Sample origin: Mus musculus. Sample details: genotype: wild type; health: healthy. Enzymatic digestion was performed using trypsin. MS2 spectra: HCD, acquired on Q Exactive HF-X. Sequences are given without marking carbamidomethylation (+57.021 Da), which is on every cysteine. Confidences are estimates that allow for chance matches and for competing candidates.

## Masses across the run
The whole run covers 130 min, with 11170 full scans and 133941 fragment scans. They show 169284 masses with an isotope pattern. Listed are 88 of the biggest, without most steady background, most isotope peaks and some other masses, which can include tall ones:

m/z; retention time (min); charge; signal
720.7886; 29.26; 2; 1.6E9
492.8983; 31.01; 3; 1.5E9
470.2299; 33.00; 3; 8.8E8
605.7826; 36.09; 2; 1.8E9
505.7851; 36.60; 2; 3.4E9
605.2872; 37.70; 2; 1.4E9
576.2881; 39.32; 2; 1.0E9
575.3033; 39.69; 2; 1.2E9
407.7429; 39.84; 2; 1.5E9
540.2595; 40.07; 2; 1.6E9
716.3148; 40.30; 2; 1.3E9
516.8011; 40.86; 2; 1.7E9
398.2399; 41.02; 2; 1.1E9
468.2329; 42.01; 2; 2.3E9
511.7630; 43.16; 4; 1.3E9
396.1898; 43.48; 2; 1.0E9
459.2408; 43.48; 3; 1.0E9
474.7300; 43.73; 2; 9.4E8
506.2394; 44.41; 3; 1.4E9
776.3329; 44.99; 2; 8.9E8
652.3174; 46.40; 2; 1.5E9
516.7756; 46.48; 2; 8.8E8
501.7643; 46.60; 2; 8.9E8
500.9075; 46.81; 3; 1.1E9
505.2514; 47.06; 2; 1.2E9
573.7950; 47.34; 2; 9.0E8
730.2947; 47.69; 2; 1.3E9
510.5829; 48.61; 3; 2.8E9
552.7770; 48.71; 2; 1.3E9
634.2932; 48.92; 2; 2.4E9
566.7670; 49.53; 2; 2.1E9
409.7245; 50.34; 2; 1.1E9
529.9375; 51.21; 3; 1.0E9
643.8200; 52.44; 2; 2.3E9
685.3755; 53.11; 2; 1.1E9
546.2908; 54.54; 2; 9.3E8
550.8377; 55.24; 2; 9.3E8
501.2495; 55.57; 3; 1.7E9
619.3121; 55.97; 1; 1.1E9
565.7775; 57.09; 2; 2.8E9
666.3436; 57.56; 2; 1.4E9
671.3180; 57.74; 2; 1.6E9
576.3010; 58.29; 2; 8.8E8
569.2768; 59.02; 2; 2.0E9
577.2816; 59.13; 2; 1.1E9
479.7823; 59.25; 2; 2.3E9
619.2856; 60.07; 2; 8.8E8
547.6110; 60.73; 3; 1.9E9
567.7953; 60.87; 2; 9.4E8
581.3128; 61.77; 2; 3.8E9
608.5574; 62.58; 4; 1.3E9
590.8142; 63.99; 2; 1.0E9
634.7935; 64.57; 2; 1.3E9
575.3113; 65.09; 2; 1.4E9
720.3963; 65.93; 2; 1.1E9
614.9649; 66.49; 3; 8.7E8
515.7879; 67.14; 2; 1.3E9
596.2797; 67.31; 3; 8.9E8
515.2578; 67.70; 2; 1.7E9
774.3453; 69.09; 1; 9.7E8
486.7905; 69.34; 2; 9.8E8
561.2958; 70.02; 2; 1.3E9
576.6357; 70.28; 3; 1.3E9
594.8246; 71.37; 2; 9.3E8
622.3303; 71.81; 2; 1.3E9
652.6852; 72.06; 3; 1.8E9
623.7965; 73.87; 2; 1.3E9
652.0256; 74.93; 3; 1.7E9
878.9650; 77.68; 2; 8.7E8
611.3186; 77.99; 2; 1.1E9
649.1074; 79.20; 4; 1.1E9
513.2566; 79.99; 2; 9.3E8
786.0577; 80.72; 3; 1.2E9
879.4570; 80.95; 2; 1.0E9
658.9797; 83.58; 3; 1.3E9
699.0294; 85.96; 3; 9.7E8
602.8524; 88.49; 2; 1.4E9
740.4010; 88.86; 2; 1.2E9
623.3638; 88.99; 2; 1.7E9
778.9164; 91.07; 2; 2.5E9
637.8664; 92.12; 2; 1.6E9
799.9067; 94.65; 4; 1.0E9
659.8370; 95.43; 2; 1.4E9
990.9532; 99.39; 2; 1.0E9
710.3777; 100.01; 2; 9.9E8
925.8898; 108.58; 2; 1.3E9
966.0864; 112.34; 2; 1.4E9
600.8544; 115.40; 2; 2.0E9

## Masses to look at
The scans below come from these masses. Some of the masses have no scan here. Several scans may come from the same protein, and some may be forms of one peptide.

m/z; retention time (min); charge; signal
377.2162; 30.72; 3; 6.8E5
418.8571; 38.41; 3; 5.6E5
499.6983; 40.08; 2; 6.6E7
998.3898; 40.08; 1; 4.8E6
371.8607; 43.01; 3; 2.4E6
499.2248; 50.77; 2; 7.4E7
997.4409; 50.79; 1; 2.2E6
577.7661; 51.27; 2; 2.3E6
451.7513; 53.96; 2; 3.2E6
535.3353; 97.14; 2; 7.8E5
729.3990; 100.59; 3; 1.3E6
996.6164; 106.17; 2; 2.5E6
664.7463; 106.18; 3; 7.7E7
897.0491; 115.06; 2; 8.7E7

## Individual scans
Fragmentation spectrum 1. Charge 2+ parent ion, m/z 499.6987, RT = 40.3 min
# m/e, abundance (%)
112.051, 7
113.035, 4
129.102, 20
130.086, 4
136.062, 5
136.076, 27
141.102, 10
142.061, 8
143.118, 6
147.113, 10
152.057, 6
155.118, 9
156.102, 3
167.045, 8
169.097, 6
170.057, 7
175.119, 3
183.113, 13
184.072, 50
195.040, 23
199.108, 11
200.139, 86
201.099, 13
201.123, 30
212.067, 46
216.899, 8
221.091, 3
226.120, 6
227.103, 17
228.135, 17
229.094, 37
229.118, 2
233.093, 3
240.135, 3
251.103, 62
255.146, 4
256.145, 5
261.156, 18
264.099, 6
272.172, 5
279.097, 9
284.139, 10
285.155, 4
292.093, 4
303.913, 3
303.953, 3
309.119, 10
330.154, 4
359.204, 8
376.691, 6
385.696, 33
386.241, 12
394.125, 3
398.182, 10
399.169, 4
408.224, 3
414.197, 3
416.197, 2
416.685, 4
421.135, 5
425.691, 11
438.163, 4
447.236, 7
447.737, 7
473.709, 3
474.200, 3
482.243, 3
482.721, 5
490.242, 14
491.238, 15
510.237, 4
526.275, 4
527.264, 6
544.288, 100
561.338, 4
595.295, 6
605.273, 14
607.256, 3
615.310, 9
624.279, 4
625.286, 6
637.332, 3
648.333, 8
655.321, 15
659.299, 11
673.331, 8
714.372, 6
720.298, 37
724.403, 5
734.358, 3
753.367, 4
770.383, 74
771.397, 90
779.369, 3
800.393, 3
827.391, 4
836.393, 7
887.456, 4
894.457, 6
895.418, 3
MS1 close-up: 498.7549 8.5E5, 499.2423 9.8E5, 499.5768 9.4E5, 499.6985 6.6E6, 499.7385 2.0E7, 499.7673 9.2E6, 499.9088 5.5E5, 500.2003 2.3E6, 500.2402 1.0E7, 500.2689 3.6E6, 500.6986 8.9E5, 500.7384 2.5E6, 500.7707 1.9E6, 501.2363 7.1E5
Fragment annotation:
mz,ion
136.076,imm(Y)
175.119,y1
251.103,a2
255.146,y2-NH3
272.172,y2
279.097,b2
359.204,y3
394.125,b3
490.242,y4
605.273,y5
720.298,y6
Proposed peptide: DYDDMSPR
P(correct): 0.90
Not ruled out: -
Another precursor seems to contribute: NNPEPWNK/2 at m/z 499.74, with y1 147.113, b2 229.094, y2 261.156, y3 447.236, y4 544.288, y5 673.331, y6 770.383

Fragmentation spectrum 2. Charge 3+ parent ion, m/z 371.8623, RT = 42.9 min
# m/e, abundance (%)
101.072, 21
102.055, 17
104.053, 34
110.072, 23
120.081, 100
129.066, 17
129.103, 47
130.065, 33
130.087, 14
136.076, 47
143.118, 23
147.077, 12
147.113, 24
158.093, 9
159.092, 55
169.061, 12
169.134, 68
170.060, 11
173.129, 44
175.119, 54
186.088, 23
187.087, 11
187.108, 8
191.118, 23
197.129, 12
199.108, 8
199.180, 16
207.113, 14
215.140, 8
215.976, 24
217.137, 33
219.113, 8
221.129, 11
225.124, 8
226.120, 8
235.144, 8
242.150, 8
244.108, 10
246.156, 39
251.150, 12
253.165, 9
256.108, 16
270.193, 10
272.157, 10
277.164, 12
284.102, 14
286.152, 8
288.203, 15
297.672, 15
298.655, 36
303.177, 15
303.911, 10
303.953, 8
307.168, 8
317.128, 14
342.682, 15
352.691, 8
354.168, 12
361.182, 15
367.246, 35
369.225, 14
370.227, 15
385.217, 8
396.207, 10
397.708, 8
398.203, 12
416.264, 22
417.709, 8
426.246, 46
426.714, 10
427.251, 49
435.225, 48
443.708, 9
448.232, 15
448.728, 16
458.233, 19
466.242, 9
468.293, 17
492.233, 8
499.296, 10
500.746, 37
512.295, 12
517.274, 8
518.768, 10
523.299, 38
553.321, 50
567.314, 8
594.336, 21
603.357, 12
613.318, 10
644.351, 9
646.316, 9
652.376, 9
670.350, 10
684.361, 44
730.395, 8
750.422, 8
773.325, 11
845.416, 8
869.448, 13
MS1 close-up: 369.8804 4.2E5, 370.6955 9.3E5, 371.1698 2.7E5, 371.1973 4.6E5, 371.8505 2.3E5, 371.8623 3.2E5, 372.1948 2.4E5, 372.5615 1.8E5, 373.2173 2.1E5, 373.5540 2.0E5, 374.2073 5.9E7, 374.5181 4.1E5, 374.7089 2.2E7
Fragment annotation:
mz,ion
101.072,imm(Q)
104.053,imm(M)
110.072,imm(H)
158.093,y1-NH3
175.119,y1
217.137,a2
270.193,y2-H2O
277.164,y4^2
288.203,y2
317.128,MGQ internal
342.682,y5^2
398.203,y6-NH3^2
416.264,y3
426.714,y7-NH3^2
435.225,y7^2
492.233,y8-NH3^2
500.746,y8^2
553.321,y4
684.361,y5
869.448,y7
Proposed peptide: LMGQMHQLR
P(correct): 0.90
Not ruled out: -

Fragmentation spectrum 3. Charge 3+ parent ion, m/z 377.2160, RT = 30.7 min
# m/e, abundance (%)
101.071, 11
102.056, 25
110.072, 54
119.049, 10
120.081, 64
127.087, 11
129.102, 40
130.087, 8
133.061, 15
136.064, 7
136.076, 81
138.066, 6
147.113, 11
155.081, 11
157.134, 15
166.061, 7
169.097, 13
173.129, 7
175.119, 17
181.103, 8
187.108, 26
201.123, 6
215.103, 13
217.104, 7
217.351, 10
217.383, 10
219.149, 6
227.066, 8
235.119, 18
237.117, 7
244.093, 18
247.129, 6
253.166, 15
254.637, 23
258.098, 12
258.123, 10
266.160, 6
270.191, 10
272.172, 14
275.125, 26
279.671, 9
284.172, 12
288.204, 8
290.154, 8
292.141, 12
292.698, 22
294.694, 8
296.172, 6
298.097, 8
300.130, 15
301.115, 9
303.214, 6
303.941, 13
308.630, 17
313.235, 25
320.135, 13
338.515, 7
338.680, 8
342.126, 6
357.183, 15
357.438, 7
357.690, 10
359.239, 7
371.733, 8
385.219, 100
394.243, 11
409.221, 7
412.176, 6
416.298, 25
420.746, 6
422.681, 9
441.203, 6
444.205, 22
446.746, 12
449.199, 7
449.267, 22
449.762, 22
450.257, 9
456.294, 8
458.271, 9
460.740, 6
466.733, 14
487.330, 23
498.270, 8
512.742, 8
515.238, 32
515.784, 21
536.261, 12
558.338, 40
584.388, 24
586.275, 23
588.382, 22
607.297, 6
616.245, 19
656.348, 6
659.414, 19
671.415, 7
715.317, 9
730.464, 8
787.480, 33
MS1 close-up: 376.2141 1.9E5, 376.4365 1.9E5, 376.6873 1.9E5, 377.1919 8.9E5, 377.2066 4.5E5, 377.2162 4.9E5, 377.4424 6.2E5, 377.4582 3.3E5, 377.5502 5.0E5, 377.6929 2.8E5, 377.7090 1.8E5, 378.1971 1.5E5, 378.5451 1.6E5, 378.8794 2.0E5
Fragment annotation:
mz,ion
101.071,imm(Q)
129.102,y1-H2O
130.087,y1-NH3
147.113,y1
187.108,a2
215.103,b2
294.694,y5^2
303.214,y2
394.243,y8^2
416.298,y3
449.267,y9-H2O^2
449.762,y9-NH3^2
458.271,y9^2
487.330,y4
515.784,y10^2
588.382,y5
659.414,y6
730.464,y7
787.480,y8
Proposed peptide: VDQGAATALRK
P(correct): 0.99
Not ruled out: -
Another precursor seems to contribute: IRDPHGPFAACHK/4 at m/z 377.19, with b2 270.191, y2 284.172, b3 385.219, y3 444.205, y4 515.238, y5 586.275

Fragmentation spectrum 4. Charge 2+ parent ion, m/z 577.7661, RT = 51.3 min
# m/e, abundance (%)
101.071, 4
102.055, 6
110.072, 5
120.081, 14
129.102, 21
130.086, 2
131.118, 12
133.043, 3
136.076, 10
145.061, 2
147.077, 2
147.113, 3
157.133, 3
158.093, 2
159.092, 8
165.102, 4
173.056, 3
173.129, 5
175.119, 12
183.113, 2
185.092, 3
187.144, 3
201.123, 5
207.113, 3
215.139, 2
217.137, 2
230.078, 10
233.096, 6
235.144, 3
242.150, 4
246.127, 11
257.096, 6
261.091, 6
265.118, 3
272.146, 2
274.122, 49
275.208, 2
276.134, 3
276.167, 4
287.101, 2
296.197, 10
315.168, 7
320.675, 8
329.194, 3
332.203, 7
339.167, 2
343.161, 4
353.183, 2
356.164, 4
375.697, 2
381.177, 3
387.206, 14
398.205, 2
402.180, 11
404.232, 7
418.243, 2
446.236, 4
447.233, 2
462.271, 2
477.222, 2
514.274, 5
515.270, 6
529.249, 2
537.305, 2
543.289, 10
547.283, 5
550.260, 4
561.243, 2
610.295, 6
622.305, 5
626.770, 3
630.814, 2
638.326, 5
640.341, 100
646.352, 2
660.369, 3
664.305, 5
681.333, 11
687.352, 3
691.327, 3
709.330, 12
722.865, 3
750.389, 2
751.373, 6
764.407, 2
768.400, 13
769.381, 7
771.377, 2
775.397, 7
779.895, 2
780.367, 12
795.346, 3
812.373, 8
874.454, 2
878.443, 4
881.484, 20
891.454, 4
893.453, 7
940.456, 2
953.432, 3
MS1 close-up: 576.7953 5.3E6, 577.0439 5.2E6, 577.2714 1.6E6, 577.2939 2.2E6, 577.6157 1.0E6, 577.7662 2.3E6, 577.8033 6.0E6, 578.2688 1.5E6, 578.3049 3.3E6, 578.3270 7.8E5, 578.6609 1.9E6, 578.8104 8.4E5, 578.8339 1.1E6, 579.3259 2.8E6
Fragment annotation:
mz,ion
136.076,imm(Y)
158.093,y1-NH3
175.119,y1
230.078,b3
315.168,a4
332.203,y2
343.161,b4
447.233,y3
610.295,y4
664.305,y5-NH3
681.333,y5
795.346,y6-NH3
812.373,y6
Proposed peptide: GGDLMAYDR(cit)R
P(correct): 0.40
Not ruled out: -

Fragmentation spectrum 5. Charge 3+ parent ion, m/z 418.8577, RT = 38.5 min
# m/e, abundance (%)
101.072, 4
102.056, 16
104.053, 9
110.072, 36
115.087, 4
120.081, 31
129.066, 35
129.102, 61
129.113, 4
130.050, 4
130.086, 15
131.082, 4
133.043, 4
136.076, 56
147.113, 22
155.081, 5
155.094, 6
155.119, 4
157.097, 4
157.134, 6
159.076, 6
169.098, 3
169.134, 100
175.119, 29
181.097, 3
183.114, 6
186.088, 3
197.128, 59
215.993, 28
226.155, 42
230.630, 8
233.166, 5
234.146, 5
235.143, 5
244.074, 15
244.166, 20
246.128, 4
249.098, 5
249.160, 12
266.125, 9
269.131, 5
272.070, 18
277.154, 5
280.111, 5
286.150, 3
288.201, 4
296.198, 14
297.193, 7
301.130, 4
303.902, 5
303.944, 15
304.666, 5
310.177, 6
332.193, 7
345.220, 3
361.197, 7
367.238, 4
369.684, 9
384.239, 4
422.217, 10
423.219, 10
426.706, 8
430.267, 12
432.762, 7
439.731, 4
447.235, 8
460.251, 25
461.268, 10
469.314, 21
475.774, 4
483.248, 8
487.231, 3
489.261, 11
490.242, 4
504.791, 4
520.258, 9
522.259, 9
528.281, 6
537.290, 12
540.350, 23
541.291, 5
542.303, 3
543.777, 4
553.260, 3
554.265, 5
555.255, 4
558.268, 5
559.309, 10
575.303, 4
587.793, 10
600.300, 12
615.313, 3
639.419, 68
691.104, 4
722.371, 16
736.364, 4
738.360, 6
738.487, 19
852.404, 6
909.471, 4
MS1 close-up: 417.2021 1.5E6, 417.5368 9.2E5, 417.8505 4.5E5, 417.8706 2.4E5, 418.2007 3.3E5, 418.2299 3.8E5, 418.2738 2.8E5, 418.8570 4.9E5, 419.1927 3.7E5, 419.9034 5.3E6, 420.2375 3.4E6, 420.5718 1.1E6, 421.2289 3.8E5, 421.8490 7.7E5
Fragment annotation:
mz,ion
101.072,imm(Q)
102.056,a1
110.072,imm(H)
129.102,y1-H2O
130.086,y1-NH3
133.043,imm(C(cam))
136.076,imm(Y)
147.113,y1
272.070,b2-H2O
310.177,y2
369.684,y5^2
426.706,y6^2
447.235,y3
483.248,y7^2
558.268,y4-NH3
738.360,y5
852.404,y6
Proposed peptide: ECLNYQHYK
P(correct): 0.98
Not ruled out: -

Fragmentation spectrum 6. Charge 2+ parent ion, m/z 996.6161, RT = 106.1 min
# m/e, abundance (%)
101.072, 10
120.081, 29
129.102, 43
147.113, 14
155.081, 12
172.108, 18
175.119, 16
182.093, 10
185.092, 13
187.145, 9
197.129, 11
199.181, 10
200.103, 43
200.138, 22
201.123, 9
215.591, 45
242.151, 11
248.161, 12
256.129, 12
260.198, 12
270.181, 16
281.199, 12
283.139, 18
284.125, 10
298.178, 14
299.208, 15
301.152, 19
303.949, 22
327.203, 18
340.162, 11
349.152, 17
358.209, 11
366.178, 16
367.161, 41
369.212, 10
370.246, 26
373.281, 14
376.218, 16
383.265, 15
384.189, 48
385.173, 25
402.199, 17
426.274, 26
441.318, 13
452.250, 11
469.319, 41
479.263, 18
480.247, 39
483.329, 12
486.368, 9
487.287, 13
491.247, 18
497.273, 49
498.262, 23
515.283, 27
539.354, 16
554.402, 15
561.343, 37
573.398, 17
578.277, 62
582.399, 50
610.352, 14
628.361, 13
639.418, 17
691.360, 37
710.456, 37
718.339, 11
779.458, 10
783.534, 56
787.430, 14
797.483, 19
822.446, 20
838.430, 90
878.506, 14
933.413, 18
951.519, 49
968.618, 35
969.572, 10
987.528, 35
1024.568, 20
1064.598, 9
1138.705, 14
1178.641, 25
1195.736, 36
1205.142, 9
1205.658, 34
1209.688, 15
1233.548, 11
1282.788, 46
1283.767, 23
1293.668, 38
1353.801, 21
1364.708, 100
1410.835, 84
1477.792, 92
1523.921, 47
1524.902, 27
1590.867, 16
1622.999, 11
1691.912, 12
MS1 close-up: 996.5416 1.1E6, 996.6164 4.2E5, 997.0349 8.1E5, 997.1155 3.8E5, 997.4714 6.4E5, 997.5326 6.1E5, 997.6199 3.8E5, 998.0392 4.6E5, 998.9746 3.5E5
Fragment annotation:
mz,ion
101.072,imm(Q)
129.102,y1-H2O
147.113,y1
200.138,b2
242.151,LGA internal
260.198,y2
270.181,VAV internal
281.199,b3-H2O
283.139,GQP internal
298.178,PLS internal
299.208,b3
370.246,b4
373.281,y3
383.265,VAVL internal
441.318,a5
469.319,b5
486.368,y4
554.402,a6
561.343,y11-NH3^2
573.398,y5
582.399,b6
639.418,b7
710.456,b8
783.534,y7
797.483,b9
968.618,y9
1064.598,b13-NH3
1138.705,y11
1195.736,y12
1209.688,b14
1282.788,y13
1353.801,y14
1410.835,y15
1523.921,y16
1622.999,y17
Proposed peptide: AKVAVLGASGGIGQPLSLLLK
P(correct): 0.99
Not ruled out: -

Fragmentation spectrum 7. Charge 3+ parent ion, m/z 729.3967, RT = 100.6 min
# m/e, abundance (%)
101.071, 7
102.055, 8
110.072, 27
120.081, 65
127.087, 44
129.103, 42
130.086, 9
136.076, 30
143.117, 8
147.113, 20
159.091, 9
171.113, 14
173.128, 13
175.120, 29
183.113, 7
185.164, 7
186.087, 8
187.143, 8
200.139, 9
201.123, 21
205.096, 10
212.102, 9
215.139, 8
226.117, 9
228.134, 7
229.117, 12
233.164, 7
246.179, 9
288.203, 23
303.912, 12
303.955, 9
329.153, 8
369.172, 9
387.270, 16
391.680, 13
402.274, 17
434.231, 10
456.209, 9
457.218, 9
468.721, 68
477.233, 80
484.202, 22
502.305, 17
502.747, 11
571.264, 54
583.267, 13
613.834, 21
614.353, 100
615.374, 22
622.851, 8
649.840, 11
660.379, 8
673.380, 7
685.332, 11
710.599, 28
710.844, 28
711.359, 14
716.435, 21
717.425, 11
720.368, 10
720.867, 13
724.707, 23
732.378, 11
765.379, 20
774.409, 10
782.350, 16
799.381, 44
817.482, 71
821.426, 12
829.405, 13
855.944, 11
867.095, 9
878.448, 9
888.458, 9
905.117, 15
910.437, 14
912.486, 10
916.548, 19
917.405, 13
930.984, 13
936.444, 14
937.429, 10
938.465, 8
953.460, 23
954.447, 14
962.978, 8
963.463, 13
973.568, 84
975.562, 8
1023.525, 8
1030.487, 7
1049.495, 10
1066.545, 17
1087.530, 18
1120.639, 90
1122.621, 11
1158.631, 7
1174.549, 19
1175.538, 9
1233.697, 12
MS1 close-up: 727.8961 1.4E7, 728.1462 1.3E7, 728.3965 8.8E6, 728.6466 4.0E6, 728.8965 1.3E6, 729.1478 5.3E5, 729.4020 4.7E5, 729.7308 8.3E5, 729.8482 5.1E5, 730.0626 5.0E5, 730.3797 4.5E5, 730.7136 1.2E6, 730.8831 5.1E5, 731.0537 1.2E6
Fragment annotation:
mz,ion
110.072,imm(H)
120.081,imm(F)
136.076,imm(Y)
173.128,VT-CO internal
175.120,y1
183.113,VT-H2O internal
187.143,TL-CO internal
201.123,VT internal
205.096,FG internal
212.102,NP internal
215.139,TL internal
229.117,b4^2
387.270,y3
391.680,b7^2
457.218,b4
468.721,b8-NH3^2
477.233,b8^2
502.305,y4
571.264,b5
615.374,y5
716.435,y6
782.350,b7
817.482,y7
916.548,y8
936.444,b8-NH3
953.460,b8
973.568,y9
1066.545,b9
1120.639,y10
1233.697,y11
Proposed peptide: HGVYNPNK(carb)IFGVTTLDIVR
P(correct): 0.90
Not ruled out: -

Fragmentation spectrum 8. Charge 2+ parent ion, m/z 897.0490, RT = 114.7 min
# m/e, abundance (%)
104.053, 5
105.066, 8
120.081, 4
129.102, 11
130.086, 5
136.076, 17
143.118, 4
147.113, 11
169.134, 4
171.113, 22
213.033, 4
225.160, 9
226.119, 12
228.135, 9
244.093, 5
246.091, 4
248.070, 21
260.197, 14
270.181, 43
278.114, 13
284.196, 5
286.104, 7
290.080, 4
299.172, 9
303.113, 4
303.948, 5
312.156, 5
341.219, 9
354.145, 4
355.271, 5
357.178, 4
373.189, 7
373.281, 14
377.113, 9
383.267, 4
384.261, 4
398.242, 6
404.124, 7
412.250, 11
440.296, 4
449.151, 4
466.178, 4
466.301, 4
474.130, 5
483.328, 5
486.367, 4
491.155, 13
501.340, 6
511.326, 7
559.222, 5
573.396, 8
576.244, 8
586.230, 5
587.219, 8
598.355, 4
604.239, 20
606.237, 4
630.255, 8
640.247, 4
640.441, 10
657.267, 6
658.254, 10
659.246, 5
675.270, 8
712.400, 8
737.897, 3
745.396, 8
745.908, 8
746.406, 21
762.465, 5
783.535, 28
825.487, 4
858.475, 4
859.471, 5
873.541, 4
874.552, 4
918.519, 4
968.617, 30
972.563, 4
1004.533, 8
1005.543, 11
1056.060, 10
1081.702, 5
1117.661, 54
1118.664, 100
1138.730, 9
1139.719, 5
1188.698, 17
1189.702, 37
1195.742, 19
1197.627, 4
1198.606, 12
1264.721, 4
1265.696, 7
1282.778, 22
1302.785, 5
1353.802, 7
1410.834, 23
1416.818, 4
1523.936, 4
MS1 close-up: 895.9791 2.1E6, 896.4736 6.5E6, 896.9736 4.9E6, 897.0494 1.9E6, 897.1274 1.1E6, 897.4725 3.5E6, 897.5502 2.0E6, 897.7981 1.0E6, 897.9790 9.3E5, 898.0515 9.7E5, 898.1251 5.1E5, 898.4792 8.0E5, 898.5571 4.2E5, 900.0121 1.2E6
Compared with scan 6, this peptide measures about 199.13 Da lighter. Shared peaks include scan 6's y7, y9, y11, y12, y13, y14, y15 and y16. Shifted by that mass: scan 6's b4 to 171.113 (b2 here), b5 to 270.181 (b3 here), b6 to 383.267 (b4 here), b8 to 511.326 (b6 here), b9 to 598.355 (b7 here).
Fragment annotation:
mz,ion
129.102,y1-H2O
130.086,y1-NH3
143.118,a2
147.113,y1
171.113,b2
228.135,GGI internal
260.197,y2
270.181,b3
284.196,AVL internal
299.172,IGQ internal
341.219,AVLG internal
355.271,y3-H2O
373.281,y3
383.267,b4
483.328,a6
486.367,y4
511.326,b6
573.396,y5
598.355,b7
712.400,b9
762.465,y16^2
783.535,y7
825.487,b10
968.617,y9
1081.702,y10
1138.730,y11
1195.742,y12
1282.778,y13
1353.802,y14
1410.834,y15
1523.936,y16
Proposed peptide: VAVLGASGGIGQPLSLLLK
P(correct): 0.99
Not ruled out: -
Another precursor seems to contribute: SCENLAPFSTALQLLK/2 at m/z 896.47, with b2 248.070, b3 377.113, b4 491.155, y4 501.340, b5 604.239, y8 873.541, y10 1117.661, y11 1188.698

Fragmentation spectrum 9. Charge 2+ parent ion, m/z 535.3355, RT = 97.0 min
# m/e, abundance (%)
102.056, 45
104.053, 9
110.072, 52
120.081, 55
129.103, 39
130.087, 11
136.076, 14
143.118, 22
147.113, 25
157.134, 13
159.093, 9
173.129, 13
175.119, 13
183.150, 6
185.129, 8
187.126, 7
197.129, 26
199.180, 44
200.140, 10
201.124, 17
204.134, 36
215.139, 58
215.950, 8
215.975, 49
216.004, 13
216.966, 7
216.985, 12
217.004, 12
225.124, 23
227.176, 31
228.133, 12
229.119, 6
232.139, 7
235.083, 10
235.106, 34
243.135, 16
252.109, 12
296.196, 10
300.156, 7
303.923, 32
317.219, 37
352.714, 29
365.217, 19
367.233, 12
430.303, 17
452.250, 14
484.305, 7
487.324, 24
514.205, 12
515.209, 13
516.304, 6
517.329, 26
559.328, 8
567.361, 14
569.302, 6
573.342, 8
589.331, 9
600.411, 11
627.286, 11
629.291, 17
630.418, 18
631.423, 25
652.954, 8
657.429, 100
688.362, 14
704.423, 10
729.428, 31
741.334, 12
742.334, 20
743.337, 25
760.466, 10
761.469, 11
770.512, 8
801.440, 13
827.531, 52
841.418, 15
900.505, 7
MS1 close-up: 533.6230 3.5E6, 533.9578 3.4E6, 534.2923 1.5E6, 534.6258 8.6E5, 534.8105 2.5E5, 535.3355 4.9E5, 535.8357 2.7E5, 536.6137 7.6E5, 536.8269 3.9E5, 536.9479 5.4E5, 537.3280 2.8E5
Fragment annotation:
mz,ion
102.056,a1
129.103,y1-H2O
130.087,y1-NH3
147.113,y1
215.139,a2
225.124,b2-H2O
228.133,GLG internal
243.135,b2
300.156,b3
317.219,y3
430.303,y4
452.250,b5-H2O
487.324,y5
600.411,y6
657.429,y7
770.512,y8
827.531,y9
Proposed peptide: ELGLGLGLGLK
P(correct): 0.99
Not ruled out: -

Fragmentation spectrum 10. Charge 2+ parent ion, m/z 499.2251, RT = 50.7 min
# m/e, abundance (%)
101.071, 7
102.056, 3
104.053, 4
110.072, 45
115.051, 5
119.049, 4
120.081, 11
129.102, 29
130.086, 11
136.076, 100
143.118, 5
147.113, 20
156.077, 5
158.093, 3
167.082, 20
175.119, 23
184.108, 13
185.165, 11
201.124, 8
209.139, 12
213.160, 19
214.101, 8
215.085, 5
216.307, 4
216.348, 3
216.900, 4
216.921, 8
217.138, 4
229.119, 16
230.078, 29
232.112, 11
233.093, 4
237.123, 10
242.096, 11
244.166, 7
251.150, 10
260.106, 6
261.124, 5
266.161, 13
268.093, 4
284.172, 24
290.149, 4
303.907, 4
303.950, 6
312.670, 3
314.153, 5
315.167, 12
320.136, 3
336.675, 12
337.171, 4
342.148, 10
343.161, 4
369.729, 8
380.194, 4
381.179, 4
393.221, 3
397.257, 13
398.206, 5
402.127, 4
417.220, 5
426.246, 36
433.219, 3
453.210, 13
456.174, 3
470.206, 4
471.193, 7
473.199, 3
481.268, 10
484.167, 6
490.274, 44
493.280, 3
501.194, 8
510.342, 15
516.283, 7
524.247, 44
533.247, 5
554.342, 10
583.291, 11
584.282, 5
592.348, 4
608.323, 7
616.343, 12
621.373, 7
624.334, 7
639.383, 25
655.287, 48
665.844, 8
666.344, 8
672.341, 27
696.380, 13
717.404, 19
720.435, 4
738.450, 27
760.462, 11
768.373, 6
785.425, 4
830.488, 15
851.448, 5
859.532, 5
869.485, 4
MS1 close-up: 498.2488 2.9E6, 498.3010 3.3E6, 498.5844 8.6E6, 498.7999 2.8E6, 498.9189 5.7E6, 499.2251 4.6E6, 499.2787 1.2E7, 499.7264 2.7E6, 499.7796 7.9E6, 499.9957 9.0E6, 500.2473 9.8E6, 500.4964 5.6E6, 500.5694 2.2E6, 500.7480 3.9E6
Fragment annotation:
mz,ion
104.053,imm(M)
115.051,b2
136.076,imm(Y)
158.093,y1-NH3
175.119,y1
230.078,b3
290.149,y2
315.167,a4
343.161,b4
453.210,y3
524.247,y4
655.287,y5
768.373,y6
Proposed peptide: GGDLMAYDR
P(correct): 0.99
Not ruled out: -
Another precursor seems to contribute: QMVEILHK/2 at m/z 499.28, with y1 147.113, b2 260.106, y2 284.172, y3 397.257, y4 510.342, y5 639.383, y6 738.450, b7 851.448

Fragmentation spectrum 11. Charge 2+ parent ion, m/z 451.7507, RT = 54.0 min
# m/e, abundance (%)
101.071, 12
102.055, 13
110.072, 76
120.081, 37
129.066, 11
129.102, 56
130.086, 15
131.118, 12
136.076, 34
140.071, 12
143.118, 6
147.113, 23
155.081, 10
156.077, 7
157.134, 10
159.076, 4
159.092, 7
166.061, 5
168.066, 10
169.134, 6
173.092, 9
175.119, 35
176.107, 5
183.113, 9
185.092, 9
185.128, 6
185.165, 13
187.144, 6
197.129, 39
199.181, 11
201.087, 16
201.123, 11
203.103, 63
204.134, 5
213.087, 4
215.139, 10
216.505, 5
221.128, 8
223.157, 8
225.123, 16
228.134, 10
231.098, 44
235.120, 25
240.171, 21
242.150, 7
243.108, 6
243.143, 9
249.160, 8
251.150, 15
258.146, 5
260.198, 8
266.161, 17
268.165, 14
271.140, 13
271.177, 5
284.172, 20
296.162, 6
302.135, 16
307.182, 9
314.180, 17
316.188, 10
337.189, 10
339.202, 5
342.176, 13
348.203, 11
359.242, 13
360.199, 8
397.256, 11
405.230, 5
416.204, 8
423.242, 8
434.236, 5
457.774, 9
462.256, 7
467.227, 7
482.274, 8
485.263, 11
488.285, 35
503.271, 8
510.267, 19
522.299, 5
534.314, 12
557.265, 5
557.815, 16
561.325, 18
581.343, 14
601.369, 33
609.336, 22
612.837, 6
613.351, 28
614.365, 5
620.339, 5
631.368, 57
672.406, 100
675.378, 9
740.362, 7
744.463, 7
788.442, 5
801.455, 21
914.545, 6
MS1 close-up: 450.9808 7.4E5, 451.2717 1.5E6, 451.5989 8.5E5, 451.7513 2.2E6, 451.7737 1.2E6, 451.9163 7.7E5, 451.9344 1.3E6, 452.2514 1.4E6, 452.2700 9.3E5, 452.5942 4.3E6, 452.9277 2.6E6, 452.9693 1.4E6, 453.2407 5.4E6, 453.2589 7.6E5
Fragment annotation:
mz,ion
102.055,imm(E)
175.119,y1
203.103,a2
213.087,b2-H2O
231.098,b2
271.177,y2-NH3
302.135,b3
359.242,y3
488.285,y4
601.369,y5
672.406,y6
801.455,y7
Proposed peptide: TEALEALR
P(correct): 0.99
Not ruled out: -

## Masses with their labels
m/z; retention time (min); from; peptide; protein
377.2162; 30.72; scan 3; VDQGAATALRK; Golga5
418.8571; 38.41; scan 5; ECLNYQHYK; Hnrnpk
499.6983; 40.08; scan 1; DYDDMSPR; Hnrnpk
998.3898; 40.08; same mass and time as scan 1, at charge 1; DYDDMSPR; Hnrnpk
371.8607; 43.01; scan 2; LMGQMHQLR; Golga5
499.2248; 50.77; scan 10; GGDLMAYDR; Hnrnpk
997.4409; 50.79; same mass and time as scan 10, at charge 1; GGDLMAYDR; Hnrnpk
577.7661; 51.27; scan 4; GGDLMAYDR(cit)R (only a guess); Hnrnpk, if the peptide is right
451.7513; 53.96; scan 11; TEALEALR; Golga5
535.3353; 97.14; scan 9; ELGLGLGLGLK; Rbm42
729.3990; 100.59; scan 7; HGVYNPNK(carb)IFGVTTLDIVR; Mdh2
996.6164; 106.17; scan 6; AKVAVLGASGGIGQPLSLLLK; Mdh2
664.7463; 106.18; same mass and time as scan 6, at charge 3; AKVAVLGASGGIGQPLSLLLK; Mdh2
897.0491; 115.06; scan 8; VAVLGASGGIGQPLSLLLK; Mdh2

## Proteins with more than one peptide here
- Scans 1, 5 and 10: 3 peptides of Heterogeneous nuclear ribonucleoprotein K (Hnrnpk, P61979). These scans cover residues 131-139, 279-286 and 317-325 of its 463 residues. Scan 4 may belong here too.
- Scans 2, 3 and 11: 3 peptides of Golgin subfamily A member 5 (Golga5, Q9QYE6). These scans cover residues 18-28, 317-324 and 483-491 of its 729 residues.
- Scans 6, 7 and 8: 3 peptides of Malate dehydrogenase, mitochondrial (Mdh2, P08249). These scans cover residues 25-45 and 158-176 of its 338 residues.